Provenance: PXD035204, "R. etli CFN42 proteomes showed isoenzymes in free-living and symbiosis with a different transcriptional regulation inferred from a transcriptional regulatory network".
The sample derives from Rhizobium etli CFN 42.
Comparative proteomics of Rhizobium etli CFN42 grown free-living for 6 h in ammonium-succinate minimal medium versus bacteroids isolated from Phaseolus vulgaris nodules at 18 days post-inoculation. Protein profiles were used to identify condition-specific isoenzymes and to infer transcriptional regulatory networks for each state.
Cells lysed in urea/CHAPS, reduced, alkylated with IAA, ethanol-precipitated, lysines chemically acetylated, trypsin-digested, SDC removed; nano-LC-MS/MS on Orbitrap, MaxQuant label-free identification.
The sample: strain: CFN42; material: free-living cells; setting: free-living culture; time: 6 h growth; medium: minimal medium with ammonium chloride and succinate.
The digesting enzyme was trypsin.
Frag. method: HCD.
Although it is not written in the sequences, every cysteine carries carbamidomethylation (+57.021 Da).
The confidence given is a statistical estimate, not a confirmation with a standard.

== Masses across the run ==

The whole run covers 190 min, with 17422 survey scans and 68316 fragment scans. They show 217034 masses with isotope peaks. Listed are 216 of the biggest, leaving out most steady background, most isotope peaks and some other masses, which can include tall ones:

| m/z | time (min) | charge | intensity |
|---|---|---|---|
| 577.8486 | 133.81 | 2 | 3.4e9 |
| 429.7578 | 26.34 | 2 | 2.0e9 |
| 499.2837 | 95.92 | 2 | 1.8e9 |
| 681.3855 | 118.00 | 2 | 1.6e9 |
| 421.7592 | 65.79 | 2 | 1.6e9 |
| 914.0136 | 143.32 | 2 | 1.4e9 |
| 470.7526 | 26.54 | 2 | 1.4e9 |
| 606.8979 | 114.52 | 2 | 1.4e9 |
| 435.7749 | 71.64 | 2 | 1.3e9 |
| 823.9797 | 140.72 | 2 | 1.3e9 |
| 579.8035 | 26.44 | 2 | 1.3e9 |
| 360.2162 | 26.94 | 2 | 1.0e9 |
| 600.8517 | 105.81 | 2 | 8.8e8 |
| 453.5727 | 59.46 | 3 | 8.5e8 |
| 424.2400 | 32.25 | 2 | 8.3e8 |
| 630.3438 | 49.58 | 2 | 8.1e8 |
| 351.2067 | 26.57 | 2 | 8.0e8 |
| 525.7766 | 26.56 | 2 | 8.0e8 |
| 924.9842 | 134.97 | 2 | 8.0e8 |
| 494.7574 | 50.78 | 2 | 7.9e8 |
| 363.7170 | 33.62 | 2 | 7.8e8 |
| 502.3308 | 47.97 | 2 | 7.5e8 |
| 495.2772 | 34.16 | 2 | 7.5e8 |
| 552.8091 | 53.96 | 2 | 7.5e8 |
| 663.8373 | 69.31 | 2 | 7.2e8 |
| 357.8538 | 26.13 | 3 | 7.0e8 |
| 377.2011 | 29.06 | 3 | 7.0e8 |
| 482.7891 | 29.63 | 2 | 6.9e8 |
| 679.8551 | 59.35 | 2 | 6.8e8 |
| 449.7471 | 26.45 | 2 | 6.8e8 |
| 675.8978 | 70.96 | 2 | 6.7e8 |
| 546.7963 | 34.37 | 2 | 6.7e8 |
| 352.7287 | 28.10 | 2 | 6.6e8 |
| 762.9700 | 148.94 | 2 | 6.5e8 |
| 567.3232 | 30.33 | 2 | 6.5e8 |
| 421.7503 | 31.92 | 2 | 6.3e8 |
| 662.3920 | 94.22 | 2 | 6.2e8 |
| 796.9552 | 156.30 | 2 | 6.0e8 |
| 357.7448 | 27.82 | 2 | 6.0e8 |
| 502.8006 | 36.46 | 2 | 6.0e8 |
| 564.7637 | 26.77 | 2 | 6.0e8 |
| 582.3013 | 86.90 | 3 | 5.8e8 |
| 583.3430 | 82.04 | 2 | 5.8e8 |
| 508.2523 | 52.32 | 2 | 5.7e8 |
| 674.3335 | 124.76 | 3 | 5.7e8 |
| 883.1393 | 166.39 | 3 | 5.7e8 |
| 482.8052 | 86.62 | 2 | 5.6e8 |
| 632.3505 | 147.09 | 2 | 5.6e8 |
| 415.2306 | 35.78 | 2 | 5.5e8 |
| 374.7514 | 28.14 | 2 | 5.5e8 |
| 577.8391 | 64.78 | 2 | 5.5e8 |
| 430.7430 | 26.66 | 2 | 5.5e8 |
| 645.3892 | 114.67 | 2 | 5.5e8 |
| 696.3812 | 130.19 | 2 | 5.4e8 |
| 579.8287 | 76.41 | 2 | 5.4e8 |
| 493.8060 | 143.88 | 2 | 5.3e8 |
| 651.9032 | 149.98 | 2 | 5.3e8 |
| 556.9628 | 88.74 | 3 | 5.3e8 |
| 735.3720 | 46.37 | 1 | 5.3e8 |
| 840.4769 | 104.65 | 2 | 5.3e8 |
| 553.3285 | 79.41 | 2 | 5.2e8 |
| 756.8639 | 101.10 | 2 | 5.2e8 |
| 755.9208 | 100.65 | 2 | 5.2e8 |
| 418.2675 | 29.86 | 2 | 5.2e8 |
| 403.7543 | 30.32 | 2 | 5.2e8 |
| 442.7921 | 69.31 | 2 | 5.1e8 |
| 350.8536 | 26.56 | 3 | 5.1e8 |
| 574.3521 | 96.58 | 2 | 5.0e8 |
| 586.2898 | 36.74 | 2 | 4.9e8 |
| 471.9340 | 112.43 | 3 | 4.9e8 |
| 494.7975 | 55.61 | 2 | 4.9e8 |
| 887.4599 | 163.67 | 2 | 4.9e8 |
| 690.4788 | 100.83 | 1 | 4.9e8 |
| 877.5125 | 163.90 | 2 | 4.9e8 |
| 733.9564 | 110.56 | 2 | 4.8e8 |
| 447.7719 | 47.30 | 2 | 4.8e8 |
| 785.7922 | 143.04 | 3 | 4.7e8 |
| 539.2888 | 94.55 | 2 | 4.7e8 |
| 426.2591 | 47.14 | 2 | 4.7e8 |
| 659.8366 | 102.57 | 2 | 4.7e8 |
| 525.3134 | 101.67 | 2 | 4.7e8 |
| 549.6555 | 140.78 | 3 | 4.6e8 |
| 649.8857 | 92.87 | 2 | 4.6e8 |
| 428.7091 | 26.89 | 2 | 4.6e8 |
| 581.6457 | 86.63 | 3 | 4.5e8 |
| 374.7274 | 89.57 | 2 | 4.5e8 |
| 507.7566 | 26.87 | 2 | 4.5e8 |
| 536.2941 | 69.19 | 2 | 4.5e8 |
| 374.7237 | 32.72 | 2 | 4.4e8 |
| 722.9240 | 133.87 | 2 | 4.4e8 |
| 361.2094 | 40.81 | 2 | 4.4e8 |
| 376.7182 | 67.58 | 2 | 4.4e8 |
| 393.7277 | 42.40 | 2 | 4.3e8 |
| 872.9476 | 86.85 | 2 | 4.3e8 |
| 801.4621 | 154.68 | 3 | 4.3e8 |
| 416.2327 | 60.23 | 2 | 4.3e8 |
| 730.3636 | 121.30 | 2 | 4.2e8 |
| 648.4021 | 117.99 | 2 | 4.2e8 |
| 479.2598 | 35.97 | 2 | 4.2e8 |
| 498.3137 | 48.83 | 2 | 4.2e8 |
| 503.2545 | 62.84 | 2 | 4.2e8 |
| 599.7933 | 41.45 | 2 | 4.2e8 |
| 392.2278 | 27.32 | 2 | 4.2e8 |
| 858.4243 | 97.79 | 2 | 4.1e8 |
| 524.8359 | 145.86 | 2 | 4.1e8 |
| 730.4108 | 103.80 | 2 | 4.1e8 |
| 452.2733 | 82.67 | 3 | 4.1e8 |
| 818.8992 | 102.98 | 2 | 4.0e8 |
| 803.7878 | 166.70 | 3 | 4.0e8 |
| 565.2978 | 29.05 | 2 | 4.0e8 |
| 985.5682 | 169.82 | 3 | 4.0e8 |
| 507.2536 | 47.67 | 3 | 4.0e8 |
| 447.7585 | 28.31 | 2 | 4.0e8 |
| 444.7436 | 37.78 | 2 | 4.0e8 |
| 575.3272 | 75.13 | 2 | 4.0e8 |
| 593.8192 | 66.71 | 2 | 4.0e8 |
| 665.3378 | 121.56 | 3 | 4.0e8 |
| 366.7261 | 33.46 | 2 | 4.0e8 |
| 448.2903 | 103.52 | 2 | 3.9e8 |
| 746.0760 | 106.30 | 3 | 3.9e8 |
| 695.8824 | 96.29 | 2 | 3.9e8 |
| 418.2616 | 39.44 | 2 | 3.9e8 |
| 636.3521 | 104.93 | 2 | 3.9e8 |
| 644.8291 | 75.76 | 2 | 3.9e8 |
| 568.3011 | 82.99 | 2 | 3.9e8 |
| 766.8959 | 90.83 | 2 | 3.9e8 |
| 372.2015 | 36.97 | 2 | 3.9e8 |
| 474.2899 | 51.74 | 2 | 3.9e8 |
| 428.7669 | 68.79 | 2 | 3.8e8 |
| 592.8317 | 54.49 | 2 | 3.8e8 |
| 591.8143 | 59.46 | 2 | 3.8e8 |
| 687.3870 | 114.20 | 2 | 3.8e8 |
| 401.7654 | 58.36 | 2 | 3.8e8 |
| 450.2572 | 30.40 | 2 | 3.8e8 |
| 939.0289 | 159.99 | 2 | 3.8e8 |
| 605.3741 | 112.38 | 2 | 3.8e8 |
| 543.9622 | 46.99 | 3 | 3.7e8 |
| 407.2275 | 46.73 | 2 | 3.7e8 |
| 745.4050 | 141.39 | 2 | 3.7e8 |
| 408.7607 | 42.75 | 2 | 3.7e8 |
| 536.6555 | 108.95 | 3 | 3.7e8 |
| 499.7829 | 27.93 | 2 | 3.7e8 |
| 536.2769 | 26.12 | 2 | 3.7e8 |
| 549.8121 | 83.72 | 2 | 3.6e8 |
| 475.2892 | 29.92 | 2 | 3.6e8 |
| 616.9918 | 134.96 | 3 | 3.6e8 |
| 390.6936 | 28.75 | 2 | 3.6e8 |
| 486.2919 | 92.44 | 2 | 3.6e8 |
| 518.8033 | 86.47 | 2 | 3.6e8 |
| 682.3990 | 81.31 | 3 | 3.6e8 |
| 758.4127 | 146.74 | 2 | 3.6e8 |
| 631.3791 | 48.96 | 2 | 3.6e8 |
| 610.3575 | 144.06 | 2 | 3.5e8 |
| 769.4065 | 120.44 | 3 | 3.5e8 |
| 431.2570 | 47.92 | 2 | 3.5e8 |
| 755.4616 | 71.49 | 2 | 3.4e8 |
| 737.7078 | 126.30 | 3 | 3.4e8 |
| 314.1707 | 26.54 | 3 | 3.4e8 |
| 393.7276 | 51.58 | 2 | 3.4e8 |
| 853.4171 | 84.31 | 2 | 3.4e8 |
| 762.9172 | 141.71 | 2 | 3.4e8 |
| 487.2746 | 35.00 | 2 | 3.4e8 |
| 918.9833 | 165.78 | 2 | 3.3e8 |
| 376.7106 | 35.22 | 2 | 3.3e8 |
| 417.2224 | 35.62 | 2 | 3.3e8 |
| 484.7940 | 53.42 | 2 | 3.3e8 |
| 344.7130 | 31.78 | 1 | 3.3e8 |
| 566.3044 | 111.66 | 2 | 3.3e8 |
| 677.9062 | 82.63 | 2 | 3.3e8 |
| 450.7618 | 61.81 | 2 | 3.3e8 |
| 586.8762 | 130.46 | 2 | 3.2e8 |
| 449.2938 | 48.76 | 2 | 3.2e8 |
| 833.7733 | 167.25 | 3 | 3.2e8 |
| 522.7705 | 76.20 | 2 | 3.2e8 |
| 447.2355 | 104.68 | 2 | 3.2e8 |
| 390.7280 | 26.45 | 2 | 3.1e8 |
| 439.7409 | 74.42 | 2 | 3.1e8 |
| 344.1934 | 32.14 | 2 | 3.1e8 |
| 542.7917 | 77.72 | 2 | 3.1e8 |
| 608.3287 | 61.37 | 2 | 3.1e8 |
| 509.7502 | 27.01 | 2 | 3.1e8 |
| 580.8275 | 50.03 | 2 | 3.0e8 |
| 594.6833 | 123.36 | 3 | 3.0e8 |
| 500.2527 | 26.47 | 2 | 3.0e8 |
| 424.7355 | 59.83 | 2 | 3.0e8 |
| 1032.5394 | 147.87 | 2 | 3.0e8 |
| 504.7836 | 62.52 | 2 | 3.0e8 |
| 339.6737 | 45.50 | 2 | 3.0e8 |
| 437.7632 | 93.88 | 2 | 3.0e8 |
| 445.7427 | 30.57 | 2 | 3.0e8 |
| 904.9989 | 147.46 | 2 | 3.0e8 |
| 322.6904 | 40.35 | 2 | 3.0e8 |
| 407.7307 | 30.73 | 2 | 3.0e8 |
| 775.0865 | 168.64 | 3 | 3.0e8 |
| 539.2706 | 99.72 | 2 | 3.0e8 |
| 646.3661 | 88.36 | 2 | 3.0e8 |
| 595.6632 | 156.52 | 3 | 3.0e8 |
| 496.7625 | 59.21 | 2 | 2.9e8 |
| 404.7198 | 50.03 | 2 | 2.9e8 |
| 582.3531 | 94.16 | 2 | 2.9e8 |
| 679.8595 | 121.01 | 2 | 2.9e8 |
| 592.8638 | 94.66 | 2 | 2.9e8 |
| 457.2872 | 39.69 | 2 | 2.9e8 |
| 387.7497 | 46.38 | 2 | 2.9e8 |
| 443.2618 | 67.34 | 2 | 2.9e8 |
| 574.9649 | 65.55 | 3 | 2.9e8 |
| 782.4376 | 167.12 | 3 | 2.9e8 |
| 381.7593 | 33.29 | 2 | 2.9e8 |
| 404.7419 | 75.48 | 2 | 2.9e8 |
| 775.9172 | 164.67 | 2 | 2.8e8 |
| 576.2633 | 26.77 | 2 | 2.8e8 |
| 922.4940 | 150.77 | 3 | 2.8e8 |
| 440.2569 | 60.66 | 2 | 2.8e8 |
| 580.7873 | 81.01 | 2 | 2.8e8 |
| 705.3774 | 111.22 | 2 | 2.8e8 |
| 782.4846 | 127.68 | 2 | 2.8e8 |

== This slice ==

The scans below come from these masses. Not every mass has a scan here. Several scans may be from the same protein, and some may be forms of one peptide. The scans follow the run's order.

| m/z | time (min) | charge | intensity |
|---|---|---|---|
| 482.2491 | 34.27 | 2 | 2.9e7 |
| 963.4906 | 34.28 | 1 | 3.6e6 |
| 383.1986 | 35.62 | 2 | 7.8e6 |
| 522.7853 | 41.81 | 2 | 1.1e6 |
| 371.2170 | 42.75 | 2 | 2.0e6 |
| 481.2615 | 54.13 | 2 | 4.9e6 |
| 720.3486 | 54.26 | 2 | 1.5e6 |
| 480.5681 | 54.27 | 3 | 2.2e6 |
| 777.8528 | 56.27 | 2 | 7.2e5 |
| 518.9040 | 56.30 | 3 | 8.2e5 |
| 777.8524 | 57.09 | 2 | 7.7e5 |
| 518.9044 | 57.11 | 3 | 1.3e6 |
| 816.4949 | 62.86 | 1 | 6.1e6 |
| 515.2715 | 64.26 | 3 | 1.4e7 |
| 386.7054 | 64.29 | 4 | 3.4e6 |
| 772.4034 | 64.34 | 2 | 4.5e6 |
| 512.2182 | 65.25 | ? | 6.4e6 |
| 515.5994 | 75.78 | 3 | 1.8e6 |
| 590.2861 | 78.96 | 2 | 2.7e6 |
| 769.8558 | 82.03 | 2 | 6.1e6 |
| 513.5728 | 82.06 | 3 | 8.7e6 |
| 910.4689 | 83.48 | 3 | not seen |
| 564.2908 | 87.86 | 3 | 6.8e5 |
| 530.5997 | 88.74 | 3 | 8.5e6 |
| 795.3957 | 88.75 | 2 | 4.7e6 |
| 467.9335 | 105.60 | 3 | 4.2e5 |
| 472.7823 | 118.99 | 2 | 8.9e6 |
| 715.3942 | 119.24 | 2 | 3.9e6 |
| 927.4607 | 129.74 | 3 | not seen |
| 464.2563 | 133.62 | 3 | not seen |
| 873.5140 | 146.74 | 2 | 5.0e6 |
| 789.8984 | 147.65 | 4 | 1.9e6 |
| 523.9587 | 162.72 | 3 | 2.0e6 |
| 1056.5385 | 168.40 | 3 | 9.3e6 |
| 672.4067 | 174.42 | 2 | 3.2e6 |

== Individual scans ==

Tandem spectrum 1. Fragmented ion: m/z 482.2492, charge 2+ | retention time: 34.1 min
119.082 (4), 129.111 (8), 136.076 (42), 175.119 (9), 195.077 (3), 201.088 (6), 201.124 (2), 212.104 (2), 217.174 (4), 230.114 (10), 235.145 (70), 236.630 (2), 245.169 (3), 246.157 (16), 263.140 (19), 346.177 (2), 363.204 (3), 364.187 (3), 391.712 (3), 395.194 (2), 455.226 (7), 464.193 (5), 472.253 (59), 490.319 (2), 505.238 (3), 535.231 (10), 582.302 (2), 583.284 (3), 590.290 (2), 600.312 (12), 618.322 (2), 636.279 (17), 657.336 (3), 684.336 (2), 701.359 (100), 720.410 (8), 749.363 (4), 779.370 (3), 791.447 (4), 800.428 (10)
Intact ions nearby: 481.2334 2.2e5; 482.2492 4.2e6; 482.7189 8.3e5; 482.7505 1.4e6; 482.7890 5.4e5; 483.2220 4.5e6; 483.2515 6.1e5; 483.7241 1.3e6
Peptide call: YVTQPEAR [very high]
Source protein: 2-isopropylmalate synthase (leuA2, Q2K5Q2)
Fragment assignments: y1 +R 175.119; y2 +A 246.157; y4 +PE 472.253; y4^2 236.630; y5 +Q 600.312; y6 +T 701.359; y7 +V 800.428; b2 +YV 263.140; b3 +T 364.187; y4-17 455.226; y5-18 582.302; y5-17 583.284; y6-17 684.336; y7-18^2 391.712; b3-18 346.177; a2 235.145; internal EA 201.088; internal VT 201.124; internal TQ-18 212.104; internal TQ 230.114; imm(Y) 136.076

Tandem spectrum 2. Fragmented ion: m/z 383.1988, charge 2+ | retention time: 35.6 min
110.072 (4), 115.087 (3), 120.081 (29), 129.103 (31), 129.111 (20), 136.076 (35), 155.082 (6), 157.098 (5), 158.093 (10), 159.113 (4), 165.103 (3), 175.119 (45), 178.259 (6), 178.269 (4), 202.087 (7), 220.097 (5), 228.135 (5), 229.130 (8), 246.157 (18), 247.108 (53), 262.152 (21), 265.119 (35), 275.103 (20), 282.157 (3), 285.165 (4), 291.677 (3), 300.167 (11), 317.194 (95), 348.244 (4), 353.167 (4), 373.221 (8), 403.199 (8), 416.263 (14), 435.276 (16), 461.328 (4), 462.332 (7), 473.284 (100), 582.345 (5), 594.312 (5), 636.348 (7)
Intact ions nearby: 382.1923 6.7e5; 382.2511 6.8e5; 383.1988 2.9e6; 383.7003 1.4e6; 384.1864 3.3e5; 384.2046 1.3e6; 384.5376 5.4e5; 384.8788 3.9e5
Peptide call: EYGVAAR [very high]
Source protein: Probable acetyltransferase protein (RHE_CH00949, Q2KBM6)
Fragment assignments: y1 +R 175.119; y2 +A 246.157; y3 +A 317.194; y4 +V 416.263; y5 +G 473.284; y6 +Y 636.348; y1-17 158.093; y2-17 229.130; y3-17 300.167; b2-18 275.103; a2 265.119; internal GV-28 129.103; internal GV 157.098; internal GVA 228.135; imm(Y) 136.076

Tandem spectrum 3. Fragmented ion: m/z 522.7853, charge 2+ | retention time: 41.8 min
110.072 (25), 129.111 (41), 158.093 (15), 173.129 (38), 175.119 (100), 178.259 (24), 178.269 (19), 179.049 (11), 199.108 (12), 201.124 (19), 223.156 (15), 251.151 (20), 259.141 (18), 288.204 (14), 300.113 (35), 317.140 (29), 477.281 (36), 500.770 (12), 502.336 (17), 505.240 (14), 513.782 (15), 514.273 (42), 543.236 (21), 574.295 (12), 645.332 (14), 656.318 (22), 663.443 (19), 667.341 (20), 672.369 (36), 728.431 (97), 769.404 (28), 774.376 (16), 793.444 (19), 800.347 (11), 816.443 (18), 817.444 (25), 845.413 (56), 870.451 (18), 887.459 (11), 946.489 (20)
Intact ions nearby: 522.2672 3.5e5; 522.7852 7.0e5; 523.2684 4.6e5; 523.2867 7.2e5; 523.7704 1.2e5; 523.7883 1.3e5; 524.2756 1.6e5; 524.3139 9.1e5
Peptide call: CRPELITR [very high]
Source protein: 2-isopropylmalate synthase (leuA2, Q2K5Q2)
Fragment assignments: y1 +R 175.119; y4 +LIT 502.336; y6 +PE 728.431; b2 +CR 317.140; b4 +PE 543.236; b5 +L 656.318; b6 +I 769.404; b7 +T 870.451; y1-17 158.093; y2-17 259.141; b2-17 300.113; prec-18^2 513.782; prec-17^2 514.273

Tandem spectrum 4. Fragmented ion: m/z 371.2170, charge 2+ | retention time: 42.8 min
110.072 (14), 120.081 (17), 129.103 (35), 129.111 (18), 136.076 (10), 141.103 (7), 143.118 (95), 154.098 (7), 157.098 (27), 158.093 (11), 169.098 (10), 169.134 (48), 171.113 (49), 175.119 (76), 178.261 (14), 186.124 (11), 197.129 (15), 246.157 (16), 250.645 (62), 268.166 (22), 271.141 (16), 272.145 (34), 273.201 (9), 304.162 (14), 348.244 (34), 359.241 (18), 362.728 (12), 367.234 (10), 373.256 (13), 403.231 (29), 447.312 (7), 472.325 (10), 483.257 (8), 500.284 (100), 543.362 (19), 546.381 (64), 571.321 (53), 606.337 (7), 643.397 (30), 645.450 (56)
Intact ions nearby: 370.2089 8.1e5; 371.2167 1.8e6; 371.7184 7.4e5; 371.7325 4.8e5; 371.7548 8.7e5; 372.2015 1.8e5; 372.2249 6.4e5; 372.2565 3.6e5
Peptide call: GLAPVER [high]
Source protein: Hypothetical conserved protein (RHE_CH03051, Q2K5R8)
Fragment assignments: y1 +R 175.119; y2 +E 304.162; y3 +V 403.231; y4 +P 500.284; y4^2 250.645; y5 +A 571.321; b2 +GL 171.113; y1-17 158.093; y4-17 483.257; a2 143.118; internal AP-28 141.103; internal AP 169.098; internal PV-28 169.134; internal PV 197.129; internal APV 268.166

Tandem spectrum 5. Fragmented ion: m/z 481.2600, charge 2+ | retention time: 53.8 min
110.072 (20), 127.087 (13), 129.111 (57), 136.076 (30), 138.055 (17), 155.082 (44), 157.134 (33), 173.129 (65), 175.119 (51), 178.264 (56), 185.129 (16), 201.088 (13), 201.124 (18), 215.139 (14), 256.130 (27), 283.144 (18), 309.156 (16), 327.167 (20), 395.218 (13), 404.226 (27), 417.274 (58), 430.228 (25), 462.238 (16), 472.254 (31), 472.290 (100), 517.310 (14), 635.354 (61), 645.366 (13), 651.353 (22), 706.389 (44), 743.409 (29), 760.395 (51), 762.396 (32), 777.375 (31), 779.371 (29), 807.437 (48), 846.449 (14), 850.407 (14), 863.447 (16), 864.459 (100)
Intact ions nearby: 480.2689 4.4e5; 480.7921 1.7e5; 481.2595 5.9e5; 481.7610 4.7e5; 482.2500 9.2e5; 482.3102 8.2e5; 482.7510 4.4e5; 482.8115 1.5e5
Peptide call: PGTAYPLSR [very high]
Source protein: Probable 2-hydroxyacid dehydrogenase protein (RHE_CH03621, Q2K460)
Fragment assignments: y1 +R 175.119; y4 +PLS 472.290; y5 +Y 635.354; y6 +A 706.389; y7 +T 807.437; y7^2 404.226; y8 +G 864.459; b2 +PG 155.082; b3 +T 256.130; b4 +A 327.167; y7-18^2 395.218; y8-18 846.449; b4-18 309.156; a2 127.087; prec-18^2 472.254; internal LS-28 173.129; internal LS 201.124; imm(Y) 136.076

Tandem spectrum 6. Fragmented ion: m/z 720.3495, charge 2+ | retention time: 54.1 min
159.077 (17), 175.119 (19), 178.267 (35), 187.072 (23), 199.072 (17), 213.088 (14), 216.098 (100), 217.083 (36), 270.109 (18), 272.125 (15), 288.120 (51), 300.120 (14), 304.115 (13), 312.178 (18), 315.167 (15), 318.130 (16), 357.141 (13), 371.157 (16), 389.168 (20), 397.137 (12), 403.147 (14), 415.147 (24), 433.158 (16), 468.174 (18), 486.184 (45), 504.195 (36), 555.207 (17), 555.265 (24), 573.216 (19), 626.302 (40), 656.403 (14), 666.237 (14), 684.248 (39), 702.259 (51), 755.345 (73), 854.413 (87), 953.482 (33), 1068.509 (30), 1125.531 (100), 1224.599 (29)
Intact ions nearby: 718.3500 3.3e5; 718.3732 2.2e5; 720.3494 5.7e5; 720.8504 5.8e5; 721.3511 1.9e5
Peptide call: TNVGDVVEAGGEHR [very high]
Source protein: Hypothetical conserved protein (RHE_CH03051, Q2K5R8)
Fragment assignments: y1 +R 175.119; y2 +H 312.178; y5 +GGE 555.265; y6 +A 626.302; y7 +E 755.345; y8 +V 854.413; y9 +V 953.482; y10 +D 1068.509; y11 +G 1125.531; y12 +V 1224.599; b2 +TN 216.098; b3 +V 315.167; b2-17 199.072; internal GE-28 159.077; internal GE 187.072; internal VGD 272.125

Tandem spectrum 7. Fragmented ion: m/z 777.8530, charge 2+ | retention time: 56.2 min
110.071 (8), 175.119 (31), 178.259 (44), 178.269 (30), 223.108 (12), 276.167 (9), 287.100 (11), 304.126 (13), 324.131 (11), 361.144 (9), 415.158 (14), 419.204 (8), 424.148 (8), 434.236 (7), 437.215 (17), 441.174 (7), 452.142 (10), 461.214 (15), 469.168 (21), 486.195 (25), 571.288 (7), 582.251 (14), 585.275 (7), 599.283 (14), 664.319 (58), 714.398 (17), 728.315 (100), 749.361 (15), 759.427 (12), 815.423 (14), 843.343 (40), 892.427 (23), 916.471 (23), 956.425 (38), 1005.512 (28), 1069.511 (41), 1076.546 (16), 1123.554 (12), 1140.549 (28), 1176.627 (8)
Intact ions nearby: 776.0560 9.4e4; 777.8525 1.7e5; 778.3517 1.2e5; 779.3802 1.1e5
Peptide call: DGNQALIDPM[Oxidation]GHDR [very high]
Source protein: 2-isopropylmalate synthase (leuA2, Q2K5Q2)
Fragment assignments: y1 +R 175.119; y6 728.315; y7 +D 843.343; y8 +I 956.425; y9 +L 1069.511; y10 +A 1140.549; b3 +DGN 287.100; b4 +Q 415.158; b5 +A 486.195; b6 +L 599.283; y6-64 664.319; y8-64 892.427; y9-64 1005.512; y10-64 1076.546; b5-17 469.168; b6-17 582.251; a6 571.288; imm(H) 110.071

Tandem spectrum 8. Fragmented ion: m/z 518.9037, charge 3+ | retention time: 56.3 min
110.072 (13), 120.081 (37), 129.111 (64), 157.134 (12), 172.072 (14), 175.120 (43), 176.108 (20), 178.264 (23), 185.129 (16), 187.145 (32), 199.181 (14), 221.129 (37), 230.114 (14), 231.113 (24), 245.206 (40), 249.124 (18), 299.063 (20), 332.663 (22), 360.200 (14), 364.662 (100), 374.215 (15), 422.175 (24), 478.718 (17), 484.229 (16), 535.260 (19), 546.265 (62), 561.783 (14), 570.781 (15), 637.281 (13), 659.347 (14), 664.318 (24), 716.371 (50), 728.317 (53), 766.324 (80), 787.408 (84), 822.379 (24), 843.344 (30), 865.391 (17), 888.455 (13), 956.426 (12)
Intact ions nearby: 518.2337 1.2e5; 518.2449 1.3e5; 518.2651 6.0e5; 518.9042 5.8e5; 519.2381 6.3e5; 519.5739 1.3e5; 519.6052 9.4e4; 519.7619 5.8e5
Same neutral mass as scan 7, at another charge and at about the same time. Recurring here: that scan's y1, y6, y7 and y8.
Peptide call: DGNQALIDPM[Oxidation]GHDR [very high]
Source protein: 2-isopropylmalate synthase (leuA2, Q2K5Q2)
Fragment assignments: y1 +R 175.120; y4 +GHD 484.229; y6 +PM[Oxidation] 728.317; y6^2 364.662; y7 +D 843.344; y7^2 422.175; y8 +I 956.426; y8^2 478.718; y9^2 +L 535.260; y10^2 +A 570.781; y6-64 664.318; y6-64^2 332.663; imm(H) 110.072

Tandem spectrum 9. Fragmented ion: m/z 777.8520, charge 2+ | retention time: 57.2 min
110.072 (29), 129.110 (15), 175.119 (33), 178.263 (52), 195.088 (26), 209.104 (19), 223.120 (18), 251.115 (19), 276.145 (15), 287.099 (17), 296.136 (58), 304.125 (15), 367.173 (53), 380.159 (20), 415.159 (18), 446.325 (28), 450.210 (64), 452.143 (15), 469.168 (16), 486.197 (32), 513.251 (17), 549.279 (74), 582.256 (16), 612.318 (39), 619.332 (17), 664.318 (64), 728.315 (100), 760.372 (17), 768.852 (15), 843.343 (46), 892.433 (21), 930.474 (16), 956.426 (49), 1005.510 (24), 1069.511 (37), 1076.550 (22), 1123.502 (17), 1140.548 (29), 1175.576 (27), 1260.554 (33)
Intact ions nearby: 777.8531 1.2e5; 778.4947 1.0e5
Same neutral mass as scan 8, at another charge. Recurring here: that scan's y1, y6, y7 and y8.
Peptide call: DGNQALIDPM[Oxidation]GHDR [very high]
Source protein: 2-isopropylmalate synthase (leuA2, Q2K5Q2)
Fragment assignments: y1 +R 175.119; y6 728.315; y7 +D 843.343; y8 +I 956.426; y9 +L 1069.511; y10 +A 1140.548; b3 +DGN 287.099; b4 +Q 415.159; b5 +A 486.197; y6-64 664.318; y8-64 892.433; y9-64 1005.510; y10-64 1076.550; b5-17 469.168; b6-17 582.256; prec-18^2 768.852; imm(H) 110.072

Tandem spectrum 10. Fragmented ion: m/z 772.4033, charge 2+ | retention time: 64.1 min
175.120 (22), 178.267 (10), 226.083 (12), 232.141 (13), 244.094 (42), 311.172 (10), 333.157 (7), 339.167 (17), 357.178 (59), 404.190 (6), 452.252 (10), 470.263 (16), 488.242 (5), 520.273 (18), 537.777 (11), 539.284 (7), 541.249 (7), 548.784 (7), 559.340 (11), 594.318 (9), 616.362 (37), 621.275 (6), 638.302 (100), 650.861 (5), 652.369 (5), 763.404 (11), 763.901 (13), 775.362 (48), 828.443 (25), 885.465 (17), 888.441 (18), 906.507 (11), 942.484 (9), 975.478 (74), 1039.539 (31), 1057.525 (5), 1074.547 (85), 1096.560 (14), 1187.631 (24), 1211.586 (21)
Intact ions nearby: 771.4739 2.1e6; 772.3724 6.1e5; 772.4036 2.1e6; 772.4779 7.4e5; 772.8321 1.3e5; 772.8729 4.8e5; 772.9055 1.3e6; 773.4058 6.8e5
Peptide call: ENLIVSLHPHNDR [very high]
Source protein: 2-isopropylmalate synthase (leuA2, Q2K5Q2)
Fragment assignments: y1 +R 175.120; y3 +ND 404.190; y4 +H 541.249; y5 +P 638.302; y6 +H 775.362; y7 +L 888.441; y8 +S 975.478; y8^2 488.242; y9 +V 1074.547; y9^2 537.777; y10 +I 1187.631; y10^2 594.318; y11^2 +L 650.861; b2 +EN 244.094; b3 +L 357.178; b4 +I 470.263; b8 906.507; y5-17 621.275; y9-17 1057.525; b2-18 226.083; b3-18 339.167; b4-18 452.252; prec-18^2 763.404; prec-18^2 M+1 763.901

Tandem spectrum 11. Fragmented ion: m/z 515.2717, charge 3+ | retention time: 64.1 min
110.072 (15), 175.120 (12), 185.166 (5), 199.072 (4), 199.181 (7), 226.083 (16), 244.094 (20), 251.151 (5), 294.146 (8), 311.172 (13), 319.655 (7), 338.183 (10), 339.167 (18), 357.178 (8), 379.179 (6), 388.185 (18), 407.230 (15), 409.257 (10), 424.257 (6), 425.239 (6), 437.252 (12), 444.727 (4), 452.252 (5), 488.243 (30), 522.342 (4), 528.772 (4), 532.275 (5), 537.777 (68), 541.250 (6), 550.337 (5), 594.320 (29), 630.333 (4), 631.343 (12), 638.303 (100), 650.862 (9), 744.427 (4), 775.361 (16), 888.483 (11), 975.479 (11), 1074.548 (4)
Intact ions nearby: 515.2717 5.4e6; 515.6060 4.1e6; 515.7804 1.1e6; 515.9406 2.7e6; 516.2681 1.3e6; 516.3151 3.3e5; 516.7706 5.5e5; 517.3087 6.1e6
The same neutral mass as scan 10, in a different charge state and at about the same time. Recurring here: scan 10's y5, y6, y8, y8^2, y9, y9^2, y10^2 and y11^2.
Peptide call: ENLIVSLHPHNDR [very high]
Source protein: 2-isopropylmalate synthase (leuA2, Q2K5Q2)
Fragment assignments: y1 +R 175.120; y4 +HND 541.250; y5 +P 638.303; y5^2 319.655; y6 +H 775.361; y6^2 388.185; y7^2 +L 444.727; y8 +S 975.479; y8^2 488.243; y9 +V 1074.548; y9^2 537.777; y10^2 +I 594.320; y11^2 +L 650.862; b2 +EN 244.094; b3 +L 357.178; y6-18^2 379.179; y9-18^2 528.772; b2-18 226.083; b3-18 339.167; b4-18 452.252; internal LH 251.151; internal SLH 338.183; internal VSLH 437.252; imm(H) 110.072
Another precursor seems to contribute: AAGSIVEEVR/2 at m/z 515.78, with y4 532.275; y5 631.343; y6 744.427; y8 888.483

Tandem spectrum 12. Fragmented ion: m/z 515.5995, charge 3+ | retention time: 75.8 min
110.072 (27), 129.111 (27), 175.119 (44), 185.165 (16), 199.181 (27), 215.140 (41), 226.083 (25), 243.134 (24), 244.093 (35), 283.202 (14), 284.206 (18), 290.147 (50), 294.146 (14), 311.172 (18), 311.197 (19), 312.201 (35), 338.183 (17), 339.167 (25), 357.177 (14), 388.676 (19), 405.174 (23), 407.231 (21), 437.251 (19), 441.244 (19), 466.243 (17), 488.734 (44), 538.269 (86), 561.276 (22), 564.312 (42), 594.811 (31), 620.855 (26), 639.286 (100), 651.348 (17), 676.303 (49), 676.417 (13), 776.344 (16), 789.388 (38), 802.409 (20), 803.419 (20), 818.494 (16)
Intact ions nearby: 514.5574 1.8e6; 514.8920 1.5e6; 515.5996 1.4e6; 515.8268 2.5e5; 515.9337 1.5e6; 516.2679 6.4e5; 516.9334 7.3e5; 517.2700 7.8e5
Against scan 11, this peptide measures about 0.98 Da heavier. Recurring here: scan 11's b2, b3 and y1. Moved by the same mass, divided by the ion's charge: that scan's y5 to 639.286, y6 to 776.344, y6^2 to 388.676, y8^2 to 488.734, y9^2 to 538.269.
Peptide call: ENLIVSLHPHN[Deamidated]DR [very high]
Source protein: 2-isopropylmalate synthase (leuA2, Q2K5Q2)
Fragment assignments: y1 +R 175.119; y2 +D 290.147; y3 +N[Deamidated] 405.174; y5 +PH 639.286; y6 +H 776.344; y6^2 388.676; y8^2 +SL 488.734; y9^2 +V 538.269; y10^2 +I 594.811; y11^2 +L 651.348; b2 +EN 244.093; b3 +L 357.177; b2-18 226.083; b3-18 339.167; internal SLH 338.183; internal VSLH 437.251; imm(H) 110.072

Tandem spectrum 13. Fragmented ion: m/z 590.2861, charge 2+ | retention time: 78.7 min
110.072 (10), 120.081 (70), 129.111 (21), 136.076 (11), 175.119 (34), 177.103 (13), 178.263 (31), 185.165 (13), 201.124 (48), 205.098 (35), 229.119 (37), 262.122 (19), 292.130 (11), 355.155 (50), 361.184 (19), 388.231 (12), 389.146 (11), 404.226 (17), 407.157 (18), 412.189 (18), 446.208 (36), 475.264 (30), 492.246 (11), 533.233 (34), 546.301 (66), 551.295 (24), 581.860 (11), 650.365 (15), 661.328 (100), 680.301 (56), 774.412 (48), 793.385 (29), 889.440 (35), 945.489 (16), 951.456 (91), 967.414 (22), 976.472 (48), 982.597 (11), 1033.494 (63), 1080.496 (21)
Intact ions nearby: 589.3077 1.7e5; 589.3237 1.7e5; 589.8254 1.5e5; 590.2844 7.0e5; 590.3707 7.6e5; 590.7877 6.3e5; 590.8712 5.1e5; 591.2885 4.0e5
Peptide call: VEGTLFGN[Deamidated]GER [very high]
Source protein: 2-isopropylmalate synthase (leuA2, Q2K5Q2)
Fragment assignments: y1 +R 175.119; y3 +GE 361.184; y5 +GN[Deamidated] 533.233; y6 +F 680.301; y7 +L 793.385; y9 +GT 951.456; y10 +E 1080.496; b2 +VE 229.119; a2 201.124; imm(F) 120.081

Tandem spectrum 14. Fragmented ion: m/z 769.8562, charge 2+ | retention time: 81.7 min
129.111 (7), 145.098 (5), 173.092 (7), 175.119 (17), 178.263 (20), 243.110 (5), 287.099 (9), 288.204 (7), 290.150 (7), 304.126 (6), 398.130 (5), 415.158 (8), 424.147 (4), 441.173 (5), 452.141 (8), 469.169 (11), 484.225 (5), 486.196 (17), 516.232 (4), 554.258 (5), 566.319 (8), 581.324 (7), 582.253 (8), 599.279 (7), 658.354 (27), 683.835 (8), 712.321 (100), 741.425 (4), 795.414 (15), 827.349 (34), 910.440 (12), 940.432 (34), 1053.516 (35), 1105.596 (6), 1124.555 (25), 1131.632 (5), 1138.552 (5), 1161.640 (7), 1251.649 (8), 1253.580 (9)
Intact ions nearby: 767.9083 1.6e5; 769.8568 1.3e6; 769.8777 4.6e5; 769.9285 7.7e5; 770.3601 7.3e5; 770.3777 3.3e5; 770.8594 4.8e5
Against scan 8, the neutral mass is about 15.99 Da lighter. Shared peaks include scan 8's y1 and y4. Shifted by that mass: that scan's y6 to 712.321, y7 to 827.349, y8 to 940.432.
Peptide call: DGNQALIDPMGHDR [very high]
Source protein: 2-isopropylmalate synthase (leuA2, Q2K5Q2)
Fragment assignments: y1 +R 175.119; y2 +D 290.150; y4 +GH 484.225; y6 +PM 712.321; y7 +D 827.349; y8 +I 940.432; y9 +L 1053.516; y10 +A 1124.555; y12^2 +NQ 683.835; b3 +DGN 287.099; b4 +Q 415.158; b5 +A 486.196; b6 +L 599.279; b4-17 398.130; b5-17 469.169; b6-17 582.253; internal NQ 243.110
Another precursor seems to contribute: TALDDIDHPVTGER/2 at m/z 769.88, with b2 173.092; b5 516.232; y6 658.354; y7 795.414; y8 910.440; y10 1138.552; y11 1253.580

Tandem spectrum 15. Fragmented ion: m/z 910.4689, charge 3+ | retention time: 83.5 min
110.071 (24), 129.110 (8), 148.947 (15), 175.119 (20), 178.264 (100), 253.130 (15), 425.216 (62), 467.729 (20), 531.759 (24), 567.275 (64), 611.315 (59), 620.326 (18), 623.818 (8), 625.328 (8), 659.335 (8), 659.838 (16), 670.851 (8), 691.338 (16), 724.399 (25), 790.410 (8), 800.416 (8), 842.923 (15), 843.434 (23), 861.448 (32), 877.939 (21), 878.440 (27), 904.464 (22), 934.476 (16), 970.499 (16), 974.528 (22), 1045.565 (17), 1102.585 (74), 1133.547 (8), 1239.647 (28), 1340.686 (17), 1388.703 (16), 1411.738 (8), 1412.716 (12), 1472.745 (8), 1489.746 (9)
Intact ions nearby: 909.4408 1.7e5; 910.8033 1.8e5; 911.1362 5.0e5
Peptide call: RPQHDSAAAAGALAATHGAIAVTSGEAAR isolated at M+1 [very high]
Source protein: Uroporphyrinogen-III synthase (hemD, Q2K3D5)
Fragment assignments: y1 +R 175.119; y7 691.338; y8 +V 790.410; y9 +A 861.448; y10 +I 974.528; y11 +A 1045.565; y12 +G 1102.585; y13 +H 1239.647; y13^2 620.326; y14 +T 1340.686; y14^2 670.851; y15 +A 1411.738; b9^2 467.729; b11^2 +AG 531.759; b12 +A 1133.547; b12^2 567.275; b13^2 +L 623.818; b14^2 +A 659.335; b15 +A 1388.703; b16 +T 1489.746; b19^2 +HGA 877.939; b20^2 +I 934.476; y9-18 843.434; y13-18^2 611.315; prec-17^3 904.464; imm(H) 110.071; b14^2 M+1 659.838; b19^2 M+1 878.440

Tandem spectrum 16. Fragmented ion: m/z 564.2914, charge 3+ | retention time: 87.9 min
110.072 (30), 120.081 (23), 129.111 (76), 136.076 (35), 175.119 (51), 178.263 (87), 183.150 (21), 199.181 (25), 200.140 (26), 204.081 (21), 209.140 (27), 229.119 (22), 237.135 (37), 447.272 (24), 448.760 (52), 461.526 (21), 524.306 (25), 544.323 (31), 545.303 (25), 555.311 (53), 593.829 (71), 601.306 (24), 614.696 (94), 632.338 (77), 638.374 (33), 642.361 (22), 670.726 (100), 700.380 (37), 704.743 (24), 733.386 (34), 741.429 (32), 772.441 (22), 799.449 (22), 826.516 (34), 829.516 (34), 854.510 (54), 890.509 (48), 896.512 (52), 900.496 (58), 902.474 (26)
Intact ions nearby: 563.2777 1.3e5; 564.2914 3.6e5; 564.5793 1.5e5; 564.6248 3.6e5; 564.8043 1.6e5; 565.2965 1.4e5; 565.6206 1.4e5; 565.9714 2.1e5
Peptide call: PIVHFYNSTSELQR [high]
Source protein: 2-isopropylmalate synthase (leuA2, Q2K5Q2)
Fragment assignments: y1 +R 175.119; y4 +ELQ 545.303; y5 +S 632.338; y6 +T 733.386; b4 447.272; a2 183.150; imm(H) 110.072; imm(F) 120.081; imm(Y) 136.076

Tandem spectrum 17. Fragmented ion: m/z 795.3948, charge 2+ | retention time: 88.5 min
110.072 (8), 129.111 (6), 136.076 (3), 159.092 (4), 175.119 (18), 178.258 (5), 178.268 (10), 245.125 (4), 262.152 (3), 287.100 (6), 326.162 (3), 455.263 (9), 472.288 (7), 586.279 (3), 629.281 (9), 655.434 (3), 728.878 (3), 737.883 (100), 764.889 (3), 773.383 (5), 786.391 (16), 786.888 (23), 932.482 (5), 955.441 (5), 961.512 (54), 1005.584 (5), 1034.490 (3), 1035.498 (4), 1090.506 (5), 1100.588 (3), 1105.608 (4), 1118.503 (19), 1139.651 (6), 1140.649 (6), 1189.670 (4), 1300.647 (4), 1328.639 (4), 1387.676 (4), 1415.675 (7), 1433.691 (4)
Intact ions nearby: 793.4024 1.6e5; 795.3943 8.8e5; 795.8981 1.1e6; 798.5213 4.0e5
Against scan 5, this peptide measures about 628.27 Da heavier. The peaks in common include scan 5's y1 and y4. Shifted by that mass: that scan's b4 to 955.441 (b9 here).
Peptide call: DGNWRPGTAYPLSR [very high]
Source protein: Probable 2-hydroxyacid dehydrogenase protein (RHE_CH03621, Q2K460)
Fragment assignments: y1 +R 175.119; y2 +S 262.152; y4 +PL 472.288; y9 961.512; y13^2 737.883; b3 +DGN 287.100; b5 +WR 629.281; b9 955.441; b10 +Y 1118.503; b12 +PL 1328.639; b13 +S 1415.675; y2-17 245.125; y4-17 455.263; y10-17 1100.588; y13-18^2 728.878; a10 1090.506; a12 1300.647; a13 1387.676; prec-18^2 786.391; prec-17^2 786.888; imm(Y) 136.076; imm(W) 159.092

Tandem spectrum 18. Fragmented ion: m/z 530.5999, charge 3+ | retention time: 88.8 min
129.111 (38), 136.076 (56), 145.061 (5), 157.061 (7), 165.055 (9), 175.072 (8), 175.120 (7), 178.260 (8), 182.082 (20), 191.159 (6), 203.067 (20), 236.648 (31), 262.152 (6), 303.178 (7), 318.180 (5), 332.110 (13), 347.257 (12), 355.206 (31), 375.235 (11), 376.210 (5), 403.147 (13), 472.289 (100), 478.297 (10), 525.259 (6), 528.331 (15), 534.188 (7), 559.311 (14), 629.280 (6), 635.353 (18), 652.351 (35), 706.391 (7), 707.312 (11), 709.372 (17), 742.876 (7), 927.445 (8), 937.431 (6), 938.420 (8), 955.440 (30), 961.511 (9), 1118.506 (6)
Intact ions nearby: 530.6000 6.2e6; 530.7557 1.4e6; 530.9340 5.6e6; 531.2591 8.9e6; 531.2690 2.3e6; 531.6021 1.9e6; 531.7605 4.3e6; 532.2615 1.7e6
The same neutral mass as scan 17, in a different charge state and at about the same time. Recurring here: that scan's b5, b9, b10, y1, y2, y4 and y9.
Peptide call: DGNWRPGTAYPLSR [very high]
Source protein: Probable 2-hydroxyacid dehydrogenase protein (RHE_CH03621, Q2K460)
Fragment assignments: y1 +R 175.120; y2 +S 262.152; y3 +L 375.235; y4 +P 472.289; y4^2 236.648; y5 +Y 635.353; y5^2 318.180; y6 +A 706.391; y9 +PGT 961.511; y10^2 +R 559.311; y11^2 +W 652.351; y12^2 +N 709.372; b5 629.280; b9 955.440; b10 +Y 1118.506; b9-18 937.431; b9-17 938.420; a2 145.061; a9 927.445; imm(Y) 136.076

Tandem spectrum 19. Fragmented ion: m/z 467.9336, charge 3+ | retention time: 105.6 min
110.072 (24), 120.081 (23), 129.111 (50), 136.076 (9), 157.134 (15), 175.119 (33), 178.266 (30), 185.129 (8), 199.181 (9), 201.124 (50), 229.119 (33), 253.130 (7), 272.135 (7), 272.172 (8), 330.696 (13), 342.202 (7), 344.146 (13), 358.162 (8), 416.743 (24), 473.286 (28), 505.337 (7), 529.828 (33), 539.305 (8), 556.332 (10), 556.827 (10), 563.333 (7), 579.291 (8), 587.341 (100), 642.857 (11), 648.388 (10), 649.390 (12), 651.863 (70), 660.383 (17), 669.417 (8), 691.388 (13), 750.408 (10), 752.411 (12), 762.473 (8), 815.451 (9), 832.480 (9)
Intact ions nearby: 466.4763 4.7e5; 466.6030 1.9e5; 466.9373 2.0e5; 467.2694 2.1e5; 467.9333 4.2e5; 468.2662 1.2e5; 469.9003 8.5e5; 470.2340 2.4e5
Peptide call: VEDLLYLAGRPR [very high]
Source protein: Uroporphyrinogen-III synthase (hemD, Q2K3D5)
Fragment assignments: y1 +R 175.119; y2 +P 272.172; y5 +AGR 556.332; y6 +L 669.417; y7 +Y 832.480; y7^2 416.743; y8^2 +L 473.286; y9^2 +L 529.828; y10^2 +D 587.341; y11^2 +E 651.863; b2 +VE 229.119; b3 +D 344.146; y5-17 539.305; y7-17 815.451; y11-18^2 642.857; a2 201.124; internal LA-28 157.134; internal LA 185.129; internal DLL 342.202; internal EDL 358.162; imm(Y) 136.076

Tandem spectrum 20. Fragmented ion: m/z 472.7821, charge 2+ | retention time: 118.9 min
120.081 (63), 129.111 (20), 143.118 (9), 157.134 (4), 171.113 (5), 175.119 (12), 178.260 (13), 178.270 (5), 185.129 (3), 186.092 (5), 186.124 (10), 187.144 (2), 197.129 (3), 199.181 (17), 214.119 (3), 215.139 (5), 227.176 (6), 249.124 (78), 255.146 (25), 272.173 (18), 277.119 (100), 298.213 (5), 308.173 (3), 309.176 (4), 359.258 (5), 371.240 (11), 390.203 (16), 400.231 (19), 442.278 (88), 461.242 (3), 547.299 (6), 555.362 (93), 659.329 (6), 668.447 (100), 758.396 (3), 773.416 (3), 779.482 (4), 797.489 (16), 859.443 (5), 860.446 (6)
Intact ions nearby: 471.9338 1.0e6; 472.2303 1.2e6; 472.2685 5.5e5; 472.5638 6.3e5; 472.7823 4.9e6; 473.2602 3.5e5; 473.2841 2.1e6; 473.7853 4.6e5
Peptide call: FEIIAVPR [very high]
Source protein: Probable 2-hydroxyacid dehydrogenase protein (RHE_CH03621, Q2K460)
Fragment assignments: y1 +R 175.119; y2 +P 272.173; y3 +V 371.240; y4 +A 442.278; y5 +I 555.362; y6 +I 668.447; y7 +E 797.489; b2 +FE 277.119; b3 +I 390.203; y2-17 255.146; y7-18 779.482; a2 249.124; internal AV-28 143.118; internal IA-28 157.134; internal AV 171.113; internal IA 185.129; internal VP 197.129; internal II-28 199.181; internal II 227.176; internal IIA 298.213; imm(F) 120.081

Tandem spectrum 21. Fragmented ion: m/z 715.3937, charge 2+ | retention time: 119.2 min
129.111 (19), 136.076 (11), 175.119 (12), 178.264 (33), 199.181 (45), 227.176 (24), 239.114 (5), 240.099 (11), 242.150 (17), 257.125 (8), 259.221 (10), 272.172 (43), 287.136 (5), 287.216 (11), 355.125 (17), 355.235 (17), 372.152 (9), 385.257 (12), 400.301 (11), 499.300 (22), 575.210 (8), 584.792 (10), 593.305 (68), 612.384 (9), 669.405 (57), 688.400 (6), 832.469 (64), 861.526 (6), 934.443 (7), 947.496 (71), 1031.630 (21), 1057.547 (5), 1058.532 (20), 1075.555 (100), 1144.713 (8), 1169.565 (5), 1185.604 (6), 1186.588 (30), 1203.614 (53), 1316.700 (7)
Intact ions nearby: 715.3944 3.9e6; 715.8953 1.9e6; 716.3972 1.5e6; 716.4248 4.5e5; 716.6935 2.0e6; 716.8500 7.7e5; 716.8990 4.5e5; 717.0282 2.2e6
Peptide call: ILQQDYGLNLPR [very high]
Source protein: 2-isopropylmalate synthase (leuA2, Q2K5Q2)
Fragment assignments: y1 +R 175.119; y2 +P 272.172; y3 +L 385.257; y4 +N 499.300; y5 +L 612.384; y6 +G 669.405; y7 +Y 832.469; y8 +D 947.496; y9 +Q 1075.555; y10 +Q 1203.614; y11 +L 1316.700; b2 +IL 227.176; b3 +Q 355.235; y9-18 1057.547; y9-17 1058.532; y10-18 1185.604; y10-17 1186.588; y10-18^2 593.305; a2 199.181; internal LQ 242.150; internal QQ 257.125; internal QQD 372.152; imm(Y) 136.076

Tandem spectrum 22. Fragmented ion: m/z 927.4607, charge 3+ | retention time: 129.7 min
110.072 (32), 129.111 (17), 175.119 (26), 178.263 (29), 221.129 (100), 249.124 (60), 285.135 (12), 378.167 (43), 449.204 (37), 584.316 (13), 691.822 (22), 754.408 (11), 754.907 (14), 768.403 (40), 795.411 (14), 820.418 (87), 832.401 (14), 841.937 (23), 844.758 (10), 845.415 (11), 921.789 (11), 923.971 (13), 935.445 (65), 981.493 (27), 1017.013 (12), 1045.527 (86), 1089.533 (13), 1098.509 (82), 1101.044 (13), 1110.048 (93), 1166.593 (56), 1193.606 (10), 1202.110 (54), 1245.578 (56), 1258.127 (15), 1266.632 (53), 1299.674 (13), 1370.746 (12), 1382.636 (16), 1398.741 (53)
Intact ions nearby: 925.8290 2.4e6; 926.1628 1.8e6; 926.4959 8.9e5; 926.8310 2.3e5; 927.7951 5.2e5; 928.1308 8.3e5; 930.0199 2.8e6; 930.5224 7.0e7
Peptide call: TFEALEGANRPIVHFYN[Deamidated]STSELQR [very high]
Source protein: 2-isopropylmalate synthase (leuA2, Q2K5Q2)
Fragment assignments: y1 +R 175.119; y7 820.418; y8 +N[Deamidated] 935.445; y9 +Y 1098.509; y10 +F 1245.578; y11 +H 1382.636; y11^2 691.822; y16^2 981.493; y17^2 +A 1017.013; y18^2 +G 1045.527; y19^2 +E 1110.048; y20^2 +L 1166.593; y21^2 +A 1202.110; y22^2 +E 1266.632; y22^3 844.758; b2 +TF 249.124; b3 +E 378.167; b4 +A 449.204; b10 1089.533; b12 +PI 1299.674; b13 +V 1398.741; b14^2 +H 768.403; b15^2 +F 841.937; y19-18^2 1101.044; y21-17^2 1193.606; y22-17^2 1258.127; a2 221.129; a13 1370.746; prec-17^3 921.789; internal HF 285.135; imm(H) 110.072

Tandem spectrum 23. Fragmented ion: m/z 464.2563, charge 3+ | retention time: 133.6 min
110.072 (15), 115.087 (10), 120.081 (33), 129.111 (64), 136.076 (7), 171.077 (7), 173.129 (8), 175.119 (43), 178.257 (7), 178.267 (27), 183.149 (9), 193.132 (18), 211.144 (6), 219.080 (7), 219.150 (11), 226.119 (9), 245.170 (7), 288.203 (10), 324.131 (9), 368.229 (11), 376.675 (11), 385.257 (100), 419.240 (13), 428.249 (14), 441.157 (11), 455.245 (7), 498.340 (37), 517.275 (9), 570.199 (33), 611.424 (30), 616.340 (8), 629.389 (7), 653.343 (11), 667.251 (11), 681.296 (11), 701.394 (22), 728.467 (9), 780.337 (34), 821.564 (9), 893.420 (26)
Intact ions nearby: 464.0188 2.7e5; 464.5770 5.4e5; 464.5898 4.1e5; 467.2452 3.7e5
Peptide call: DMGHEPLLLPLR [very high]
Source protein: Uroporphyrinogen-III synthase (hemD, Q2K3D5)
Fragment assignments: y1 +R 175.119; y2 +L 288.203; y3 +P 385.257; y3^2 193.132; y4 +L 498.340; y5 +L 611.424; y7 +PL 821.564; b4 441.157; b5 +E 570.199; b6 +P 667.251; b7 +L 780.337; b8 +L 893.420; y3-17 368.229; a2 219.080; internal PL-28 183.149; internal PL 211.144; internal GHE 324.131; imm(H) 110.072

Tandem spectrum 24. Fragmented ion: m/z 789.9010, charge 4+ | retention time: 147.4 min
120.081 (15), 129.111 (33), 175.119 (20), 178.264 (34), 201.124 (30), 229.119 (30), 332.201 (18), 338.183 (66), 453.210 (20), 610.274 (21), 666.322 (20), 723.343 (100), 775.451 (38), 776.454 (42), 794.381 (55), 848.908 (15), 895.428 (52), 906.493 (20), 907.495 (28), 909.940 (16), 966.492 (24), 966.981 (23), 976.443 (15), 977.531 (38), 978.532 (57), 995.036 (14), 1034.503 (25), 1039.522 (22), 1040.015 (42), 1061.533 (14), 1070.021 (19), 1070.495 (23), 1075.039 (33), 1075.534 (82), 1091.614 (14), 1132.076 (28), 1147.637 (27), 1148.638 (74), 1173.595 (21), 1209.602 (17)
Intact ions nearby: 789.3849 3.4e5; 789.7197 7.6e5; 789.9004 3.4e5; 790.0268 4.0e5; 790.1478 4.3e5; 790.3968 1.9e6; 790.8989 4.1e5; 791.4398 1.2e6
Peptide call: not identified

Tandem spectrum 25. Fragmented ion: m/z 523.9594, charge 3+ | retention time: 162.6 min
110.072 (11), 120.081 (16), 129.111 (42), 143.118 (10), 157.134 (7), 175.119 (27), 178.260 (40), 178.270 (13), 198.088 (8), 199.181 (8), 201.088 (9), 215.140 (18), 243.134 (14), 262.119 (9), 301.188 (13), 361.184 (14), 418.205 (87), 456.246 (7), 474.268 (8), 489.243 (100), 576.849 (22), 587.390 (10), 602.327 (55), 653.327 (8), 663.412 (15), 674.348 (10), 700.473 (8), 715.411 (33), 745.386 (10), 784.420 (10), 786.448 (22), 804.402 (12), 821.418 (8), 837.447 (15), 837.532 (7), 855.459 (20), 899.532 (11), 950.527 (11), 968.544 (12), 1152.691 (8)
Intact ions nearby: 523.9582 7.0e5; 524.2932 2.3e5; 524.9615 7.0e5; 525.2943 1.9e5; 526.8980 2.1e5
Peptide call: GTGIAAAELALLAGADR [very high]
Source protein: 2-isopropylmalate synthase (leuA2, Q2K5Q2)
Fragment assignments: y1 +R 175.119; y3 +AD 361.184; y4 +G 418.205; y5 +A 489.243; y6 +L 602.327; y7 +L 715.411; y8 +A 786.448; y9 +L 899.532; b9 784.420; b10 +A 855.459; b11 +L 968.544; b3-18 198.088; b8-18 653.327; b10-18 837.447; b11-18 950.527; internal AE 201.088; internal EL-28 215.140; internal EL 243.134

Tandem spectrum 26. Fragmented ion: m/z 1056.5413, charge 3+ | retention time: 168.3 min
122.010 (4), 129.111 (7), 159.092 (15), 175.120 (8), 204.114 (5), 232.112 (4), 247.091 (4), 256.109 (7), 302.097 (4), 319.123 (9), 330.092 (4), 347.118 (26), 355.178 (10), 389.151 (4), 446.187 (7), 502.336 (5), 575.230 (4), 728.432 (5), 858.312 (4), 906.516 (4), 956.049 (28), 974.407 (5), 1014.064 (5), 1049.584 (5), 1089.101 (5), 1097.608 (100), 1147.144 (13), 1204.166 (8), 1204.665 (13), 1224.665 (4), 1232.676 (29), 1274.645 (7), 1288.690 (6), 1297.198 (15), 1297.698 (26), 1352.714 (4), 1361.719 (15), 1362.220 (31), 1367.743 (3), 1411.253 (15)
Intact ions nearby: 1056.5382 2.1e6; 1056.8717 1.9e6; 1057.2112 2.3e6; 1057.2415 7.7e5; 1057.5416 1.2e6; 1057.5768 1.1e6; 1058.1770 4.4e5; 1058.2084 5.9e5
Compared with scan 3, the neutral mass is about 2123.05 Da heavier. The peaks in common include that scan's y1, y4 and y6.
Peptide call: WCVEEGNVPADVSLQVLVQCRPELITR [high]
Source protein: 2-isopropylmalate synthase (leuA2, Q2K5Q2)
Fragment assignments: y1 +R 175.120; y4 +LIT 502.336; y6 +PE 728.432; y15^2 906.516; y16^2 +V 956.049; y19^2 +PAD 1097.608; y20^2 +V 1147.144; y21^2 +N 1204.166; y22^2 +G 1232.676; y23^2 +E 1297.198; y24^2 +E 1361.719; y25^2 +V 1411.253; b2 +WC 347.118; b3 +V 446.187; b4 +E 575.230; b8 974.407; y11-17 1367.743; y19-17^2 1089.101; y23-17^2 1288.690; y24-18^2 1352.714; b7-17 858.312; a2 319.123; internal CVE 389.151; imm(W) 159.092; y21^2 M+1 1204.665; y23^2 M+1 1297.698; y24^2 M+1 1362.220

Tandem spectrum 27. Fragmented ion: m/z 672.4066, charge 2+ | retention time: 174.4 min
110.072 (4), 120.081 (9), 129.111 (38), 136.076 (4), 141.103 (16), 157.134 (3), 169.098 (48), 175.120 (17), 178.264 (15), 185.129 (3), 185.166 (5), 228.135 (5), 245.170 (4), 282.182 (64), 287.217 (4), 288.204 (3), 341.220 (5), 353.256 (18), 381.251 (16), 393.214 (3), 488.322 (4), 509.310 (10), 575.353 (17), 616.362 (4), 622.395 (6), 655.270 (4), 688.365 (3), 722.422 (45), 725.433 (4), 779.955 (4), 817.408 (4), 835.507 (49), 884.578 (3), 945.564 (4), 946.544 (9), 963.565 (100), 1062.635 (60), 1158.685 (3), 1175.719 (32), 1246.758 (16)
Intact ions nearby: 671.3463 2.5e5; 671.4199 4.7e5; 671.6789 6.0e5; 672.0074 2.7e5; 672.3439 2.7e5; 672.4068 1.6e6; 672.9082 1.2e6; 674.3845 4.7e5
Peptide call: PALVQLFSTVLR [very high]
Source protein: Hypothetical conserved protein (RHE_CH03051, Q2K5R8)
Fragment assignments: y1 +R 175.120; y2 +L 288.204; y4 +TV 488.322; y5 +S 575.353; y6 +F 722.422; y7 +L 835.507; y8 +Q 963.565; y9 +V 1062.635; y10 +L 1175.719; y11 +A 1246.758; b2 +PA 169.098; b3 +L 282.182; b4 +V 381.251; b5 +Q 509.310; b6 +L 622.395; y8-18 945.564; y8-17 946.544; y10-17 1158.685; a2 141.103; a4 353.256; internal AL-28 157.134; internal AL 185.129; internal VQ 228.135; internal LVQ 341.220; imm(F) 120.081

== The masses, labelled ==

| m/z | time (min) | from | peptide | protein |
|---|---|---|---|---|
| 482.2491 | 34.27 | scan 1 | YVTQPEAR | leuA2 |
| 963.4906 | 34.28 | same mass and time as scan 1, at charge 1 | YVTQPEAR | leuA2 |
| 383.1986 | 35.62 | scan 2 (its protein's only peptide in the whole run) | EYGVAAR | Probable acetyltransferase protein (Q2KBM6) (rests on one peptide) |
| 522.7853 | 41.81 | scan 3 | CRPELITR | leuA2 |
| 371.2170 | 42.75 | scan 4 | GLAPVER | Hypothetical conserved protein (Q2K5R8) |
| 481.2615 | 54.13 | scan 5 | PGTAYPLSR | Probable 2-hydroxyacid dehydrogenase protein (Q2K460) |
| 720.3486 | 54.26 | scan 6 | TNVGDVVEAGGEHR | Hypothetical conserved protein (Q2K5R8) |
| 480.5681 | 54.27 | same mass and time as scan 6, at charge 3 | TNVGDVVEAGGEHR | Hypothetical conserved protein (Q2K5R8) |
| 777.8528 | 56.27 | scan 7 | DGNQALIDPM[Oxidation]GHDR | leuA2 |
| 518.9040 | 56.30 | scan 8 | DGNQALIDPM[Oxidation]GHDR | leuA2 |
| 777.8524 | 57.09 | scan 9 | DGNQALIDPM[Oxidation]GHDR | leuA2 |
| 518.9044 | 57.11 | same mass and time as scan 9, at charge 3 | DGNQALIDPM[Oxidation]GHDR | leuA2 |
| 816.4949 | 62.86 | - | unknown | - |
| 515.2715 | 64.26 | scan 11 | ENLIVSLHPHNDR | leuA2 |
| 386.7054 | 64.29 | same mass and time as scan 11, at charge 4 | ENLIVSLHPHNDR | leuA2 |
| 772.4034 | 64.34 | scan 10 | ENLIVSLHPHNDR | leuA2 |
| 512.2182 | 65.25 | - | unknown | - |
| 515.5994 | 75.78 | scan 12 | ENLIVSLHPHN[Deamidated]DR | leuA2 |
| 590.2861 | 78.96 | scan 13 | VEGTLFGN[Deamidated]GER | leuA2 |
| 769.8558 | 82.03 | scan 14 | DGNQALIDPMGHDR | leuA2 |
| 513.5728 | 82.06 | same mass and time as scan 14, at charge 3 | DGNQALIDPMGHDR | leuA2 |
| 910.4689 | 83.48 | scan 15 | RPQHDSAAAAGALAATHGAIAVTSGEAAR isolated at M+1 | hemD |
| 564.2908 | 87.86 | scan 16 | PIVHFYNSTSELQR | leuA2 |
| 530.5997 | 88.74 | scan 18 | DGNWRPGTAYPLSR | Probable 2-hydroxyacid dehydrogenase protein (Q2K460) |
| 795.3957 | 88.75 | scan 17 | DGNWRPGTAYPLSR | Probable 2-hydroxyacid dehydrogenase protein (Q2K460) |
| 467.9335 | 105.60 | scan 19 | VEDLLYLAGRPR | hemD |
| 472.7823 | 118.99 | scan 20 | FEIIAVPR | Probable 2-hydroxyacid dehydrogenase protein (Q2K460) |
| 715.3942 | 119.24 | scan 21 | ILQQDYGLNLPR | leuA2 |
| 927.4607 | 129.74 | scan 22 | TFEALEGANRPIVHFYN[Deamidated]STSELQR | leuA2 |
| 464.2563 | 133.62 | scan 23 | DMGHEPLLLPLR | hemD |
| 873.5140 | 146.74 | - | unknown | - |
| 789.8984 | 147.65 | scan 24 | unknown | - |
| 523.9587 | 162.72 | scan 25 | GTGIAAAELALLAGADR | leuA2 |
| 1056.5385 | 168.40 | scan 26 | WCVEEGNVPADVSLQVLVQCRPELITR | leuA2 |
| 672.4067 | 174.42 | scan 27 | PALVQLFSTVLR | Hypothetical conserved protein (Q2K5R8) |

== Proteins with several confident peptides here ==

- Scans 1, 3, 7, 8, 9, 10, 11, 12, 13, 14, 16, 21, 22, 25 and 26: 10 peptides of 2-isopropylmalate synthase (leuA2, Q2K5Q2). These scans cover residues 51-64, 97-147, 247-287, 401-412 and 446-453 of its 572 residues.
- Scans 4, 6 and 27: 3 peptides of Hypothetical conserved protein (RHE_CH03051, Q2K5R8). These scans cover residues 32-38, 67-78 and 123-136 of its 207 residues.
- Scans 5, 17, 18 and 20: 3 peptides of Probable 2-hydroxyacid dehydrogenase protein (RHE_CH03621, Q2K460). These scans cover residues 24-31 and 125-138 of its 318 residues.
- Scans 15, 19 and 23: 3 peptides of Uroporphyrinogen-III synthase (hemD, Q2K3D5). These scans cover residues 21-61 and 116-127 of its 235 residues.